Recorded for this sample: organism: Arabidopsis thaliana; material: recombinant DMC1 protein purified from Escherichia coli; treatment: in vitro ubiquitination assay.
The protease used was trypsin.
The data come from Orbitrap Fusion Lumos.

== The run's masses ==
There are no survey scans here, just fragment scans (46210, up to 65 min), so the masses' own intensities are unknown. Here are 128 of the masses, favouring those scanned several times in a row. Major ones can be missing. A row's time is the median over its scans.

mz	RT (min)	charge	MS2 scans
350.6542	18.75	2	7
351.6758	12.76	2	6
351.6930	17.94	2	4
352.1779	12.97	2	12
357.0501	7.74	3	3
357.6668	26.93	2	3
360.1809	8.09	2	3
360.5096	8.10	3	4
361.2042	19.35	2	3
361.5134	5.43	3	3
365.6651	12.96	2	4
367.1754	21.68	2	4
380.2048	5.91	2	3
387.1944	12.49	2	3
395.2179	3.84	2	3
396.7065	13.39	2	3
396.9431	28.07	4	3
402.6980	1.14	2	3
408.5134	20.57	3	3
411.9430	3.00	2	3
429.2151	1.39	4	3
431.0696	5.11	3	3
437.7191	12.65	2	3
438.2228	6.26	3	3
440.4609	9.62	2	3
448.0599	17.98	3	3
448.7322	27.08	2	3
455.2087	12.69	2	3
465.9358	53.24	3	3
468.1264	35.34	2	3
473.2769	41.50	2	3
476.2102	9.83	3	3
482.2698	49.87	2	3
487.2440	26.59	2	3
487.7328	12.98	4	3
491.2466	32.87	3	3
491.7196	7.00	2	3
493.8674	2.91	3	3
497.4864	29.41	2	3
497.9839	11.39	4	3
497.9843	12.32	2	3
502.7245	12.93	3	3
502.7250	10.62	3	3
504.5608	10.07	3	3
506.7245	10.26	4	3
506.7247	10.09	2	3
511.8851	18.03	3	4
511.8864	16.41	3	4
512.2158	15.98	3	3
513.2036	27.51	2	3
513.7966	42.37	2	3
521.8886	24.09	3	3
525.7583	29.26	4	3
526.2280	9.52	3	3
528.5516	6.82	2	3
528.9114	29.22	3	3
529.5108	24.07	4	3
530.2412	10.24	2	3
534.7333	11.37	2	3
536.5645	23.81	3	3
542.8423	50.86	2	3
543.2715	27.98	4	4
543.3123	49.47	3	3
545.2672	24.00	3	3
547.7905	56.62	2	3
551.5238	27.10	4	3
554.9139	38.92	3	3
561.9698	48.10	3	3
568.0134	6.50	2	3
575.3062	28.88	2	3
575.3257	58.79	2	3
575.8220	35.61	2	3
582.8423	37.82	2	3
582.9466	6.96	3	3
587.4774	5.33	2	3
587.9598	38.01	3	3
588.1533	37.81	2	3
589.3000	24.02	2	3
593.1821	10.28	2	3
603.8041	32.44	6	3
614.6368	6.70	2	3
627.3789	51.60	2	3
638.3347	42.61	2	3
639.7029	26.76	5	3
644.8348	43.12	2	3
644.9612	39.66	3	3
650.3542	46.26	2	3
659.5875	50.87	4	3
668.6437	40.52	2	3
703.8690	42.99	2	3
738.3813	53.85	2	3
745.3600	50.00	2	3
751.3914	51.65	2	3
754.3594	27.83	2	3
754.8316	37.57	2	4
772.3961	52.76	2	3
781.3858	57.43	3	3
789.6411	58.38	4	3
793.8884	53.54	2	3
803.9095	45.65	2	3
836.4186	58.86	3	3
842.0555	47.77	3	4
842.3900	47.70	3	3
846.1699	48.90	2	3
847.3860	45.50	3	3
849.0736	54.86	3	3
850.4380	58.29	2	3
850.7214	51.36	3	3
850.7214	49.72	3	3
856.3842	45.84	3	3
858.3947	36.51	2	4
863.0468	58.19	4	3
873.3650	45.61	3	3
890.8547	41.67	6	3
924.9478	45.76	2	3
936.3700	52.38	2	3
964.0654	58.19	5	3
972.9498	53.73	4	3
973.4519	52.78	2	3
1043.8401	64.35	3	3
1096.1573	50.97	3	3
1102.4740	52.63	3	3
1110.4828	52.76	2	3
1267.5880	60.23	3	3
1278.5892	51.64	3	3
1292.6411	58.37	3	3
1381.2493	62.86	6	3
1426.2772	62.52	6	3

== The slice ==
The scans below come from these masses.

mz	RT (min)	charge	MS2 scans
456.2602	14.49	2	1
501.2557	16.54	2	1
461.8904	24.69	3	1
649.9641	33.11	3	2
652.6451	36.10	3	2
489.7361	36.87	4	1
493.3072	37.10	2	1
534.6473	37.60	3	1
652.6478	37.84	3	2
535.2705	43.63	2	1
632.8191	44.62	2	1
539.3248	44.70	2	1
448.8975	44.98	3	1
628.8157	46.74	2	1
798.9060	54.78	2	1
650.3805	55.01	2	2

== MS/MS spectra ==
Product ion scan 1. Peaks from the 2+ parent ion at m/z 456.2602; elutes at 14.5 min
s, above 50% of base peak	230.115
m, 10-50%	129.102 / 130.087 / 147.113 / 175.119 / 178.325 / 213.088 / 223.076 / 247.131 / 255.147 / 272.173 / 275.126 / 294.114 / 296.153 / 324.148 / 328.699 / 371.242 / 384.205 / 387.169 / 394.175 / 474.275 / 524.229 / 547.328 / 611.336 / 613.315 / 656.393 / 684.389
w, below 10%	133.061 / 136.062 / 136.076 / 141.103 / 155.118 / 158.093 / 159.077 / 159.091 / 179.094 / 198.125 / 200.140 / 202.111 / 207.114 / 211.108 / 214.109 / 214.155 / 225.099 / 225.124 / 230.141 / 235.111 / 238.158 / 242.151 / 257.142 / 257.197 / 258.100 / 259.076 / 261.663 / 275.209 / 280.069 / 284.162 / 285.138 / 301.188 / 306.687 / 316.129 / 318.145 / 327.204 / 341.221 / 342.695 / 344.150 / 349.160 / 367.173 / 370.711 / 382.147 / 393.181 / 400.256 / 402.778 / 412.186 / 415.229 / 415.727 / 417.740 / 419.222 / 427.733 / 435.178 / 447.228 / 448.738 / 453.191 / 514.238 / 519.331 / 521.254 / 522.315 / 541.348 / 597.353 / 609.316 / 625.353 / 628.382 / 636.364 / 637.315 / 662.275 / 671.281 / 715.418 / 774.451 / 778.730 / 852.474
Candidates:
- HWEAIKK 90%
Assigned peaks:
mz,ion
147.113,y1+ +K
275.209,y2+ +K
774.451,y6+
324.148,b2+ +HW
453.191,b3+ +E
524.229,b4+ +A
637.315,b5+ +I
129.102,y1-H2O+
130.087,y1-NH3+
257.197,y2-H2O+
435.178,b3-H2O+
296.153,a2+
609.316,a5+
159.091,imm W

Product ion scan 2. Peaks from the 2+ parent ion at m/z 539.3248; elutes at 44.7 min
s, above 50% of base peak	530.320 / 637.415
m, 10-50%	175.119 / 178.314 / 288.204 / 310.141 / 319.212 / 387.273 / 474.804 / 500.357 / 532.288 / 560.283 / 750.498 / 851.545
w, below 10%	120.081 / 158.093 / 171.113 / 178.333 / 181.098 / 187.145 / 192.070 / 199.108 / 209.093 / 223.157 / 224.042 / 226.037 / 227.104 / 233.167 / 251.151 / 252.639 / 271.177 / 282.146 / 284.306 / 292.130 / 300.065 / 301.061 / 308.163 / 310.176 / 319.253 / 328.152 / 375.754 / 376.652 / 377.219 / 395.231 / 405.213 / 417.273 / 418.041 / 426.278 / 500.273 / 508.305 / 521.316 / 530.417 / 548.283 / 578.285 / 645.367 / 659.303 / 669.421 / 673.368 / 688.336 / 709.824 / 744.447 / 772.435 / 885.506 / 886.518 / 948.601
Candidates:
- EPTLHLVLR 99%
Assigned peaks:
mz,ion
175.119,y1+ +R
288.204,y2+ +L
387.273,y3+ +V
500.357,y4+ +L
637.415,y5+ +H
319.212,y5++
750.498,y6+ +L
375.754,y6++
851.545,y7+ +T
426.278,y7++
948.601,y8+ +P
474.804,y8++
227.104,b2+ +EP
328.152,b3+ +T
158.093,y1-NH3+
271.177,y2-NH3+
417.273,y7-H2O++
209.093,b2-H2O+
310.141,b3-H2O+
560.283,b5-H2O+
673.368,b6-H2O+
772.435,b7-H2O+
199.108,a2+
530.320,prec-H2O++
223.157,internal LH-CO
251.151,internal LH

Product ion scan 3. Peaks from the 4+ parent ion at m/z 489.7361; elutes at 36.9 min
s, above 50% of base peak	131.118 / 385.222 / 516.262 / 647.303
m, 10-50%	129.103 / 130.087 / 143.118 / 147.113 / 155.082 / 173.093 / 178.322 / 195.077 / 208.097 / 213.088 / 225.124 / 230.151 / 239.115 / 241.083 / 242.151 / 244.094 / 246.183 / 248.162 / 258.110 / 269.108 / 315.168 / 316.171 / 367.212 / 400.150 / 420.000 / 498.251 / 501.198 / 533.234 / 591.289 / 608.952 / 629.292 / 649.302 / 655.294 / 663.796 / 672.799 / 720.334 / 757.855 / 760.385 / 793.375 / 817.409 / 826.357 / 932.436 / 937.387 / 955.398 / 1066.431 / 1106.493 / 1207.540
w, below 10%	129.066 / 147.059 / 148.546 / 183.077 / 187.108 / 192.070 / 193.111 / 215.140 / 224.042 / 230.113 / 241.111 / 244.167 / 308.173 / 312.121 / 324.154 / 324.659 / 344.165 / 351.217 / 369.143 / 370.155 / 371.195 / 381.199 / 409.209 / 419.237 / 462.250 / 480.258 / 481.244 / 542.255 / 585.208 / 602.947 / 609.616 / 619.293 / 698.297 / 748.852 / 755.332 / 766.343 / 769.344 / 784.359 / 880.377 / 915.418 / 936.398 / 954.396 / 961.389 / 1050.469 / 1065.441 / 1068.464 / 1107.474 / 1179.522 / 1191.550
Candidates:
- LQEAGIHTC[+71.0371]N[+0.9840]GLMMHTK 99%
Assigned peaks:
mz,ion
147.113,y1+ +K
248.162,y2+ +T
385.222,y3+ +H
193.111,y3++
516.262,y4+ +M
647.303,y5+ +M
324.154,y5++
760.385,y6+ +L
817.409,y7+ +G
409.209,y7++
932.436,y8+ +N[+0.9840]
1106.493,y9+ +C[+71.0371]
1207.540,y10+ +T
672.799,y11++ +H
757.855,y13++ +GI
793.375,y14++ +A
242.151,b2+ +LQ
371.195,b3+ +E
129.103,y1-H2O+
130.087,y1-NH3+
230.151,y2-H2O+
367.212,y3-H2O+
498.251,y4-H2O+
629.292,y5-H2O+
915.418,y8-NH3+
663.796,y11-H2O++
720.334,y12-H2O++
748.852,y13-H2O++
784.359,y14-H2O++
225.124,b2-NH3+
481.244,b5-H2O+
1179.522,b11-NH3+
129.066,internal AG
230.113,internal QE-CO
239.115,internal HT
241.111,internal MH-CO
258.110,internal QE
269.108,internal MH
308.173,internal GIH
370.155,internal MHT
400.150,internal MMH
501.198,internal MMHT

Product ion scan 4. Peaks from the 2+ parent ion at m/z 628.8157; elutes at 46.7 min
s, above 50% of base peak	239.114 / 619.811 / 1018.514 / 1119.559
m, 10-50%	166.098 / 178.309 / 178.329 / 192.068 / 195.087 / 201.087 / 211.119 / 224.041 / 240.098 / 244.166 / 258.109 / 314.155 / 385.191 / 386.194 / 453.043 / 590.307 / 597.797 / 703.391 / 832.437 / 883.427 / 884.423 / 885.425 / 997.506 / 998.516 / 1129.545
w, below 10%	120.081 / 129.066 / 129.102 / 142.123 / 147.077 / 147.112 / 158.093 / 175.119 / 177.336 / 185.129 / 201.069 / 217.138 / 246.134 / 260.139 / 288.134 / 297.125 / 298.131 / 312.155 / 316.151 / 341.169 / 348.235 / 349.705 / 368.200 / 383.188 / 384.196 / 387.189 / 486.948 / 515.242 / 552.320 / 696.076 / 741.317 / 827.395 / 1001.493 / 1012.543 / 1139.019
Candidates:
- HTWEINMLGR 98%
Assigned peaks:
mz,ion
175.119,y1+ +R
590.307,y5+
703.391,y6+ +I
832.437,y7+ +E
1018.514,y8+ +W
1119.559,y9+ +T
239.114,b2+ +HT
158.093,y1-NH3+
1001.493,y8-NH3+
211.119,a2+
619.811,prec-H2O++

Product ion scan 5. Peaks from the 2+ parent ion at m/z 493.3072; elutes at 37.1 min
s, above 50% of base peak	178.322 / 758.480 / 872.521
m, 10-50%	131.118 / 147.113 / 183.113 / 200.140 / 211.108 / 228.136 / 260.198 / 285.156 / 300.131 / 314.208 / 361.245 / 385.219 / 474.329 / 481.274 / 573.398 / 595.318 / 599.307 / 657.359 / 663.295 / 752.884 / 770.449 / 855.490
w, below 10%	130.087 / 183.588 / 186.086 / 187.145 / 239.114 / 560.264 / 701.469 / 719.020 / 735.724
Candidates:
- INGQVITIK 99%
Assigned peaks:
mz,ion
147.113,y1+ +K
260.198,y2+ +I
361.245,y3+ +T
474.329,y4+ +I
573.398,y5+ +V
758.480,y7+ +GQ
872.521,y8+ +N
228.136,b2+ +IN
285.156,b3+ +G
130.087,y1-NH3+
855.490,y8-NH3+
211.108,b2-NH3+
200.140,a2+
186.086,internal GQ
300.131,internal NGQ
314.208,internal VIT

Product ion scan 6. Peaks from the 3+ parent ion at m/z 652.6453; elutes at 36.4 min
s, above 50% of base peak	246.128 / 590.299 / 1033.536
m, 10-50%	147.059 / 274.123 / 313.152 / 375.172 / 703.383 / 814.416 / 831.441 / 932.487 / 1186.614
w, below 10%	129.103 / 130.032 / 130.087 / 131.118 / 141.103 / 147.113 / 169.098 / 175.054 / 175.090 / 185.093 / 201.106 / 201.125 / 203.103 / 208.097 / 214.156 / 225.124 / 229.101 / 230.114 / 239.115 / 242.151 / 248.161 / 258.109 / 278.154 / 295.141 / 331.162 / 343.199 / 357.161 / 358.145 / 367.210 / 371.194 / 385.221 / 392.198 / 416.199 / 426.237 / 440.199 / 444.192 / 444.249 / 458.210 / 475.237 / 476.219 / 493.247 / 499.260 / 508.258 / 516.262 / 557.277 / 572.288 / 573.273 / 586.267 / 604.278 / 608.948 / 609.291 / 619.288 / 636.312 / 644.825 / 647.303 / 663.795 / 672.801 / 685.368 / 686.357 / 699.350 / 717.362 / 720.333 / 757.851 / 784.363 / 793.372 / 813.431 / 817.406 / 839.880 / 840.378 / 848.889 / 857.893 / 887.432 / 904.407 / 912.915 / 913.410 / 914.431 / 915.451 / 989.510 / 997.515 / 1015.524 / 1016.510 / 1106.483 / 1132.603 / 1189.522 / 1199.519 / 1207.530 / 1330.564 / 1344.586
The same neutral mass as scan 3, at another charge. Shared peaks include scan 3's y4+, y5+, y7+, y9+, y10+, y11++, y13++ and y14++.
Candidates:
- LQEAGIHTC[+71.0371]N[+0.9840]GLMMHTK 90%
Assigned peaks:
mz,ion
147.113,y1+ +K
248.161,y2+ +T
385.221,y3+ +H
516.262,y4+ +M
647.303,y5+ +M
817.406,y7+ +GL
1106.483,y9+ +C[+71.0371]N[+0.9840]
1207.530,y10+ +T
1344.586,y11+ +H
672.801,y11++
757.851,y13++ +GI
793.372,y14++ +A
857.893,y15++ +E
242.151,b2+ +LQ
371.194,b3+ +E
129.103,y1-H2O+
130.087,y1-NH3+
367.210,y3-H2O+
914.431,y8-H2O+
458.210,y8-NH3++
1189.522,y10-H2O+
663.795,y11-H2O++
720.333,y12-H2O++
784.363,y14-H2O++
848.889,y15-H2O++
912.915,y16-H2O++
913.410,y16-NH3++
225.124,b2-NH3+
214.156,a2+
343.199,a3+

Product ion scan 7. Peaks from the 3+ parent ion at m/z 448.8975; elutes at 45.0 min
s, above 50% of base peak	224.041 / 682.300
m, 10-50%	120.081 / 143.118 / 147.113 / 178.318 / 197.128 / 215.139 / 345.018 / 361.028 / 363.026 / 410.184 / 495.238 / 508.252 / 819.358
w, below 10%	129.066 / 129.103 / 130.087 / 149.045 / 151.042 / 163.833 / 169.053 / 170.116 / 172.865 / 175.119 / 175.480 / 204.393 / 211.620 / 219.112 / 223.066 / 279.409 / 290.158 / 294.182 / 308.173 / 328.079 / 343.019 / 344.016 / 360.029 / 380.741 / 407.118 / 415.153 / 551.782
Candidates:
- EILGIHC[+71.0371]FGER 99%
Assigned peaks:
mz,ion
175.119,y1+ +R
508.252,y4+ +FGE
682.300,y5+ +C[+71.0371]
819.358,y6+ +H
410.184,y6++
495.238,y8++ +GI
551.782,y9++ +L
215.139,a2+
308.173,internal GIH
120.081,imm F

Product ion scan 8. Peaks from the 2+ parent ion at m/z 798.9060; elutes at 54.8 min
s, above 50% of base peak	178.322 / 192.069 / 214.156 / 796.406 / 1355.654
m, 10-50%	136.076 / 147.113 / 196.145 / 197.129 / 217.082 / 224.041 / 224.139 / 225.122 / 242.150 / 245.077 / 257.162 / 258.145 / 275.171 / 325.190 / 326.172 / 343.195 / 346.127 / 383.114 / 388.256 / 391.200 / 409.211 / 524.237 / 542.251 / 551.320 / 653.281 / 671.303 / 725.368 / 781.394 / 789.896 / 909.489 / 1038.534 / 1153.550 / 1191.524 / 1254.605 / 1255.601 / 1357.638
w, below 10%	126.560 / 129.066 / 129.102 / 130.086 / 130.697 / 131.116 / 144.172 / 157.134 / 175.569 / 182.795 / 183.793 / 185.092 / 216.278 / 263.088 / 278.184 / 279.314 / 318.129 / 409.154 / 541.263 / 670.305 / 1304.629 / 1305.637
Candidates:
- QLTTDEIAC[+71.0371]YLQK 99%
Assigned peaks:
mz,ion
147.113,y1+ +K
275.171,y2+ +Q
388.256,y3+ +L
551.320,y4+ +Y
725.368,y5+ +C[+71.0371]
796.406,y6+ +A
909.489,y7+ +I
1038.534,y8+ +E
1153.550,y9+ +D
1254.605,y10+ +T
1355.654,y11+ +T
242.150,b2+ +QL
343.195,b3+ +T
129.102,y1-H2O+
130.086,y1-NH3+
257.162,y2-H2O+
258.145,y2-NH3+
224.139,b2-H2O+
225.122,b2-NH3+
325.190,b3-H2O+
326.172,b3-NH3+
541.263,b5-H2O+
542.251,b5-NH3+
670.305,b6-H2O+
1304.629,b11-H2O+
214.156,a2+
789.896,prec-H2O++
217.082,internal TD
245.077,internal DE
318.129,internal TTD
346.127,internal TDE
409.154,internal AC[+71.0371]Y
136.076,imm Y
1255.601,y10+ 13C
1305.637,b11-H2O+ 13C

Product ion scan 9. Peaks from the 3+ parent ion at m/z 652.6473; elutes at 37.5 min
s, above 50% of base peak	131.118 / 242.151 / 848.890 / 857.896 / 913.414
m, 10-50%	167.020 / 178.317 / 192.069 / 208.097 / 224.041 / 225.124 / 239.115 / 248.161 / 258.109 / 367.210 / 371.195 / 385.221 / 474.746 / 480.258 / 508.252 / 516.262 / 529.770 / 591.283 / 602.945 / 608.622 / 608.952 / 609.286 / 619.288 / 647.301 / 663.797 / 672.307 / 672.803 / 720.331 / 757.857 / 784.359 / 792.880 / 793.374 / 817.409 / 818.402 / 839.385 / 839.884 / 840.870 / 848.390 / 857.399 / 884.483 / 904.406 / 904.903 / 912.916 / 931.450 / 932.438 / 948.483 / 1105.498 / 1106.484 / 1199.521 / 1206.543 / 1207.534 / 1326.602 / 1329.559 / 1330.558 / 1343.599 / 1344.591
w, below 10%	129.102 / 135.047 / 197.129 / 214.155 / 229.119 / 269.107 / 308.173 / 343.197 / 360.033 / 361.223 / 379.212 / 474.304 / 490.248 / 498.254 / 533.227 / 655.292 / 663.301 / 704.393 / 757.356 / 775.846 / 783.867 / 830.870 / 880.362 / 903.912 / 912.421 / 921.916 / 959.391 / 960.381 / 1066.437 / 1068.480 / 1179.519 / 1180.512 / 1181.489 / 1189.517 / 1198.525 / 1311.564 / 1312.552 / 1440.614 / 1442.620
The same neutral mass as scan 3, at another charge. Recurring here: scan 3's y5+, y7+, y8+, y9+, y10+, y11++, y13++ and y14++.
Candidates:
- LQEAGIHTC[+71.0371]N[+0.9840]GLMMHTK 95%
Assigned peaks:
mz,ion
248.161,y2+ +TK
385.221,y3+ +H
516.262,y4+ +M
647.301,y5+ +M
817.409,y7+ +GL
932.438,y8+ +N[+0.9840]
1106.484,y9+ +C[+71.0371]
1207.534,y10+ +T
1344.591,y11+ +H
672.803,y11++
757.857,y13++ +GI
793.374,y14++ +A
857.896,y15++ +E
921.916,y16++ +Q
242.151,b2+ +LQ
371.195,b3+ +E
129.102,y1-H2O+
367.210,y3-H2O+
498.254,y4-H2O+
1189.517,y10-H2O+
663.797,y11-H2O++
720.331,y12-H2O++
784.359,y14-H2O++
848.890,y15-H2O++
912.916,y16-H2O++
913.414,y16-NH3++
225.124,b2-NH3+
1179.519,b11-NH3+
214.155,a2+
343.197,a3+
239.115,internal HT
258.109,internal QE
269.107,internal MH
308.173,internal GIH
379.212,internal AGIH
1180.512,b11-NH3+ 13C

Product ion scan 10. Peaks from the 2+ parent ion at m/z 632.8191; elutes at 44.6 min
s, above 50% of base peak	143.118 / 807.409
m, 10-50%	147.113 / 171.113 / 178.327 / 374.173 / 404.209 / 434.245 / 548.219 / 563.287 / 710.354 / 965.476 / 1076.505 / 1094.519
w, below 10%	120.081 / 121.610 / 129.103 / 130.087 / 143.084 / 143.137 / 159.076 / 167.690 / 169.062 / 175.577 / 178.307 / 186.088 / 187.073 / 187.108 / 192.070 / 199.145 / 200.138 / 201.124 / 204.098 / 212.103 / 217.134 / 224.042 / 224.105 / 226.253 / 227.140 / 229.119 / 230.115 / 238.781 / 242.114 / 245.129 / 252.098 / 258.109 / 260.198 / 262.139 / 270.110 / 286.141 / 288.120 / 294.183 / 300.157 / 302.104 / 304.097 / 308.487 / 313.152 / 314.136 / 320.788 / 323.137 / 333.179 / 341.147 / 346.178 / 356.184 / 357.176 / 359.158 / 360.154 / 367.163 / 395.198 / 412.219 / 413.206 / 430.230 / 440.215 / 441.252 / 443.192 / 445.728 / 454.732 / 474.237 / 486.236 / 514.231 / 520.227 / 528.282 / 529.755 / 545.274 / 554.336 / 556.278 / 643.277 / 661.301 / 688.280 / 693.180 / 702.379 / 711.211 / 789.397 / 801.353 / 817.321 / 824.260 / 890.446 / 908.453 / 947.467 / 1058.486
Candidates:
- AVEGTPFEC[+71.0371]LK 99%
Assigned peaks:
mz,ion
147.113,y1+ +K
260.198,y2+ +L
434.245,y3+ +C[+71.0371]
563.287,y4+ +E
710.354,y5+ +F
807.409,y6+ +P
404.209,y6++
908.453,y7+ +T
454.732,y7++
965.476,y8+ +G
1094.519,y9+ +E
171.113,b2+ +AV
300.157,b3+ +E
357.176,b4+ +G
129.103,y1-H2O+
130.087,y1-NH3+
545.274,y4-H2O+
789.397,y6-H2O+
395.198,y6-H2O++
890.446,y7-H2O+
445.728,y7-H2O++
947.467,y8-H2O+
474.237,y8-H2O++
1076.505,y9-H2O+
440.215,b5-H2O+
143.118,a2+
159.076,internal GT
169.062,internal EG-H2O
187.073,internal EG
201.124,internal VE-CO
217.134,internal PF-CO
229.119,internal VE
245.129,internal PF
270.110,internal EGT-H2O
286.141,internal VEG
288.120,internal EGT
304.097,internal EC[+71.0371]
346.178,internal TPF
374.173,internal PFE
548.219,internal PFEC[+71.0371]
661.301,internal PFEC[+71.0371]L
120.081,imm F

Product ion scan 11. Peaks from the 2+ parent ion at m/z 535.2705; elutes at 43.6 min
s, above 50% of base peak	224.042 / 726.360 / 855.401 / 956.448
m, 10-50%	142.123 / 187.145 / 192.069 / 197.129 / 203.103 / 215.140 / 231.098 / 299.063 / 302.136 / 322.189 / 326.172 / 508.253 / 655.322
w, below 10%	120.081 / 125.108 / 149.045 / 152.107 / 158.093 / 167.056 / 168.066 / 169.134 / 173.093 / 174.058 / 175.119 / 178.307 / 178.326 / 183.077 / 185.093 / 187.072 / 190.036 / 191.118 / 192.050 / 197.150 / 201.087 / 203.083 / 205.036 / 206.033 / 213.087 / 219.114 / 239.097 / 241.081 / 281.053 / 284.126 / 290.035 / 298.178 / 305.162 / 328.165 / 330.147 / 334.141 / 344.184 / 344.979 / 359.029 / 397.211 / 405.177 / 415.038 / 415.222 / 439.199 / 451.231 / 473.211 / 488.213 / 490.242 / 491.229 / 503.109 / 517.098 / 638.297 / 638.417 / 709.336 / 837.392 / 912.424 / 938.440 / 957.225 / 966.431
Candidates:
- ITEAFGEFR 99%
Assigned peaks:
mz,ion
175.119,y1+ +R
322.189,y2+ +F
451.231,y3+ +E
508.253,y4+ +G
655.322,y5+ +F
328.165,y5++
726.360,y6+ +A
855.401,y7+ +E
956.448,y8+ +T
215.140,b2+ +IT
344.184,b3+ +E
415.222,b4+ +A
158.093,y1-NH3+
305.162,y2-NH3+
490.242,y4-H2O+
491.229,y4-NH3+
638.297,y5-NH3+
709.336,y6-NH3+
837.392,y7-H2O+
938.440,y8-H2O+
197.129,b2-H2O+
326.172,b3-H2O+
397.211,b4-H2O+
187.145,a2+
173.093,internal EA-CO
183.077,internal EA-H2O
187.072,internal GE
191.118,internal AF-CO
201.087,internal EA
203.103,internal TE-CO
213.087,internal TE-H2O
219.114,internal AF
231.098,internal TE
284.126,internal TEA-H2O
302.136,internal TEA
334.141,internal FGE
405.177,internal EAFG
120.081,imm F

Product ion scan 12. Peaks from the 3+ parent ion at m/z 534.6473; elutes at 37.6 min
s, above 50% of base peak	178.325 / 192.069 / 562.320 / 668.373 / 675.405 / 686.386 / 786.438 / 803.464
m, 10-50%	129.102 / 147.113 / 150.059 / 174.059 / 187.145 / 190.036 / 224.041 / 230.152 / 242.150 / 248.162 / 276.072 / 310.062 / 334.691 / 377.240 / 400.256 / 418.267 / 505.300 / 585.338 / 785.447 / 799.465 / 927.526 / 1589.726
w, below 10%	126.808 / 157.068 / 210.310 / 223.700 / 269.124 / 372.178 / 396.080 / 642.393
Candidates:
- KTAVGQTIQIGSGITK 99%
Assigned peaks:
mz,ion
147.113,y1+ +K
248.162,y2+ +T
418.267,y4+ +GI
505.300,y5+ +S
562.320,y6+ +G
675.405,y7+ +I
803.464,y8+ +Q
230.152,b2+ +KT
400.256,b4+ +AV
585.338,b6+ +GQ
686.386,b7+ +T
799.465,b8+ +I
927.526,b9+ +Q
129.102,y1-H2O+
785.447,y8-H2O+
786.438,y8-NH3+
668.373,b7-H2O+
334.691,b7-H2O++
242.150,internal IQ

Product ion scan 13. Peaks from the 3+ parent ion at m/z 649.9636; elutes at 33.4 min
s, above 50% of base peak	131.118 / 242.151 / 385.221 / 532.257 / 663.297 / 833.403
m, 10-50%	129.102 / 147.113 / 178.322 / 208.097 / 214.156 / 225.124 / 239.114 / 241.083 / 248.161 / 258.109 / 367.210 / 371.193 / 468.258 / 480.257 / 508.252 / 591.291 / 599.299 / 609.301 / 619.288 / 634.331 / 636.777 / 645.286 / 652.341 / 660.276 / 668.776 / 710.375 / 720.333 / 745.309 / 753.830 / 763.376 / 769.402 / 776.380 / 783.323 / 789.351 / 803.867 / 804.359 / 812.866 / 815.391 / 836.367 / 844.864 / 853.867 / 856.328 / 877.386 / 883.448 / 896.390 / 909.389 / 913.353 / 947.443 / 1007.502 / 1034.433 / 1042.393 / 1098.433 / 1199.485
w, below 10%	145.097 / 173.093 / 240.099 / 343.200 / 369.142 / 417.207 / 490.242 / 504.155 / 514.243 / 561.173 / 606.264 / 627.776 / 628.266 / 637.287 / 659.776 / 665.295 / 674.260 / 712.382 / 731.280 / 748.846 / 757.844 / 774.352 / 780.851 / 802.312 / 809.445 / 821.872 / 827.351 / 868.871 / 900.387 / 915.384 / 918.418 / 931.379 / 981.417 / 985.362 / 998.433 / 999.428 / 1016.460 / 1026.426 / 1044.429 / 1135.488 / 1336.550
Compared with scan 6, this peptide measures about 8.05 Da lighter. Recurring here: that scan's b2+, b3+, y1+, y2+ and y3+. Moved by the same mass, divided by the ion's charge: scan 6's y9+ to 1098.433, y10+ to 1199.485, y11+ to 1336.550, y11++ to 668.776, y13++ to 753.830.
Candidates:
- LQEAGIHTC[+47.9847]NGLMM[+15.9949]HTK 90%
Assigned peaks:
mz,ion
147.113,y1+ +K
248.161,y2+ +T
385.221,y3+ +H
532.257,y4+ +M[+15.9949]
663.297,y5+ +M
776.380,y6+ +L
833.403,y7+ +G
417.207,y7++
947.443,y8+ +N
1098.433,y9+ +C[+47.9847]
1199.485,y10+ +T
1336.550,y11+ +H
668.776,y11++
753.830,y13++ +GI
789.351,y14++ +A
853.867,y15++ +E
242.151,b2+ +LQ
371.193,b3+ +E
129.102,y1-H2O+
367.210,y3-H2O+
468.258,y4-CH4SO+
514.243,y4-H2O+
599.299,y5-CH4SO+
645.286,y5-H2O+
712.382,y6-CH4SO+
769.402,y7-CH4SO+
815.391,y7-H2O+
883.448,y8-CH4SO+
1135.488,y10-CH4SO+
636.777,y11-CH4SO++
659.776,y11-H2O++
821.872,y15-CH4SO++
844.864,y15-H2O++
909.389,y16-NH3++
225.124,b2-NH3+
214.156,a2+
343.200,a3+
239.114,internal HT
240.099,internal QE-H2O
258.109,internal QE
504.155,internal HTC[+47.9847]N
660.276,y11-H2O++ 13C

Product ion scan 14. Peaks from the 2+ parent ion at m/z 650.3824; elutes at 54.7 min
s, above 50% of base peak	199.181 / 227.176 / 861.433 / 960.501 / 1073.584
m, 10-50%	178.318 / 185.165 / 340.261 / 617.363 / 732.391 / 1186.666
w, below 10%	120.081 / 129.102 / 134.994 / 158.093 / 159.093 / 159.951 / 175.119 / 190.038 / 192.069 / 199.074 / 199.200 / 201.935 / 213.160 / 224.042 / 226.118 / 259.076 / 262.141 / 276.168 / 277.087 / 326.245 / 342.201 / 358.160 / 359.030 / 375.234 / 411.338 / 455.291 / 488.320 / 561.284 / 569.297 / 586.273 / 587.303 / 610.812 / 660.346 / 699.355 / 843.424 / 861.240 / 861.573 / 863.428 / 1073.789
Candidates:
- ILIVEDELVTR 99%
Assigned peaks:
mz,ion
175.119,y1+ +R
276.168,y2+ +T
375.234,y3+ +V
488.320,y4+ +L
617.363,y5+ +E
732.391,y6+ +D
861.433,y7+ +E
960.501,y8+ +V
1073.584,y9+ +I
1186.666,y10+ +L
227.176,b2+ +IL
340.261,b3+ +I
158.093,y1-NH3+
843.424,y7-H2O+
199.181,a2+
185.165,internal IV-CO
213.160,internal IV
326.245,internal LIV
342.201,internal IVE
358.160,internal DEL
455.291,internal LIVE

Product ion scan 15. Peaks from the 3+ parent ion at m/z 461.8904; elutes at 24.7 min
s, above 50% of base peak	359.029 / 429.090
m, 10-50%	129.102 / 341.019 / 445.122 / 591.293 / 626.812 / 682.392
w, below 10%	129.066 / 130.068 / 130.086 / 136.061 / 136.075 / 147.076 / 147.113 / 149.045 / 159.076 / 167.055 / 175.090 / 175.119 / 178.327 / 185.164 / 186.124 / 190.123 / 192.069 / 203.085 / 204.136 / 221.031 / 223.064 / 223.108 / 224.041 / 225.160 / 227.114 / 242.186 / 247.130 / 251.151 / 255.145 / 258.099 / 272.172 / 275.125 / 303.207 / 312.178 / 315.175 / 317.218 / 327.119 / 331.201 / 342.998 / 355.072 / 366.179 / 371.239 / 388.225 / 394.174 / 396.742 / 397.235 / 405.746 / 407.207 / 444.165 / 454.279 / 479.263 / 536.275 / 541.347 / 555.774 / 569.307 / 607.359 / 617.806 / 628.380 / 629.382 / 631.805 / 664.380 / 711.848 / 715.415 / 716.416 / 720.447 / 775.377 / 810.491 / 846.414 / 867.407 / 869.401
Candidates:
- MAASRPYAETMR 70%
- another sequence or form 30%
Assigned peaks:
mz,ion
175.119,y1+ +R
407.207,y3+ +TM
867.407,y7+
555.774,y9++ +SR
591.293,y10++ +A
626.812,y11++ +A
203.085,b2+ +MA
617.806,y11-H2O++
175.090,a2+
136.075,imm Y
Probably mixed in: LKLDHLGK (2+), giving y1+ 147.113, y2+ 204.136, b2+ 242.186, y3+ 317.218, y4+ 454.279, y5+ 569.307, b5+ 607.359, y6+ 682.392, b6+ 720.447, y7+ 810.491

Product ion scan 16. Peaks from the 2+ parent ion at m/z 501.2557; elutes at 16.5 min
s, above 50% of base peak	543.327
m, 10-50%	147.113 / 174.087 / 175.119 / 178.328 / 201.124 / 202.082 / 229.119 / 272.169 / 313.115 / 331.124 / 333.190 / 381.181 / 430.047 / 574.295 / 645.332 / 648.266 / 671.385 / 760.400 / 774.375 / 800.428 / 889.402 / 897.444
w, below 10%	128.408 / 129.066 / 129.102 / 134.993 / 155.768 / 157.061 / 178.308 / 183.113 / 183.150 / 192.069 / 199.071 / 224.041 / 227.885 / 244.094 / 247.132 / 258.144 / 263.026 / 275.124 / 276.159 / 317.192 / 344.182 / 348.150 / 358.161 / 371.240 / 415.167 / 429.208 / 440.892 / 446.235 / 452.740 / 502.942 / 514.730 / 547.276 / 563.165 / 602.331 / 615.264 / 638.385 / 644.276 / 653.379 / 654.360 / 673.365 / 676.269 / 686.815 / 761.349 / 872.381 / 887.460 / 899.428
Candidates:
- NSEQPIGTR 99%
Assigned peaks:
mz,ion
175.119,y1+ +R
333.190,y3+ +GT
543.327,y5+ +PI
272.169,y5++
671.385,y6+ +Q
800.428,y7+ +E
887.460,y8+ +S
202.082,b2+ +NS
331.124,b3+ +E
653.379,y6-H2O+
654.360,y6-NH3+
313.115,b3-H2O+
174.087,a2+

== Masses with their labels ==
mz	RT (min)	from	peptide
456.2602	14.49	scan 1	HWEAIKK
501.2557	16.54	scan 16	NSEQPIGTR
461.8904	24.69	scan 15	MAASRPYAETMR (uncertain)
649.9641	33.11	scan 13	LQEAGIHTC[+47.9847]NGLMM[+15.9949]HTK
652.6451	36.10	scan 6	LQEAGIHTC[+71.0371]N[+0.9840]GLMMHTK
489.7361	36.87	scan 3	LQEAGIHTC[+71.0371]N[+0.9840]GLMMHTK
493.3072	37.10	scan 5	INGQVITIK
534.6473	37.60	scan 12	KTAVGQTIQIGSGITK
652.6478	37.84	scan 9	LQEAGIHTC[+71.0371]N[+0.9840]GLMMHTK
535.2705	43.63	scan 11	ITEAFGEFR
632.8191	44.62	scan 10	AVEGTPFEC[+71.0371]LK
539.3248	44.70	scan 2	EPTLHLVLR
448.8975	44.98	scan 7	EILGIHC[+71.0371]FGER
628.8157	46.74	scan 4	HTWEINMLGR
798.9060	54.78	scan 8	QLTTDEIAC[+71.0371]YLQK
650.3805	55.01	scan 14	ILIVEDELVTR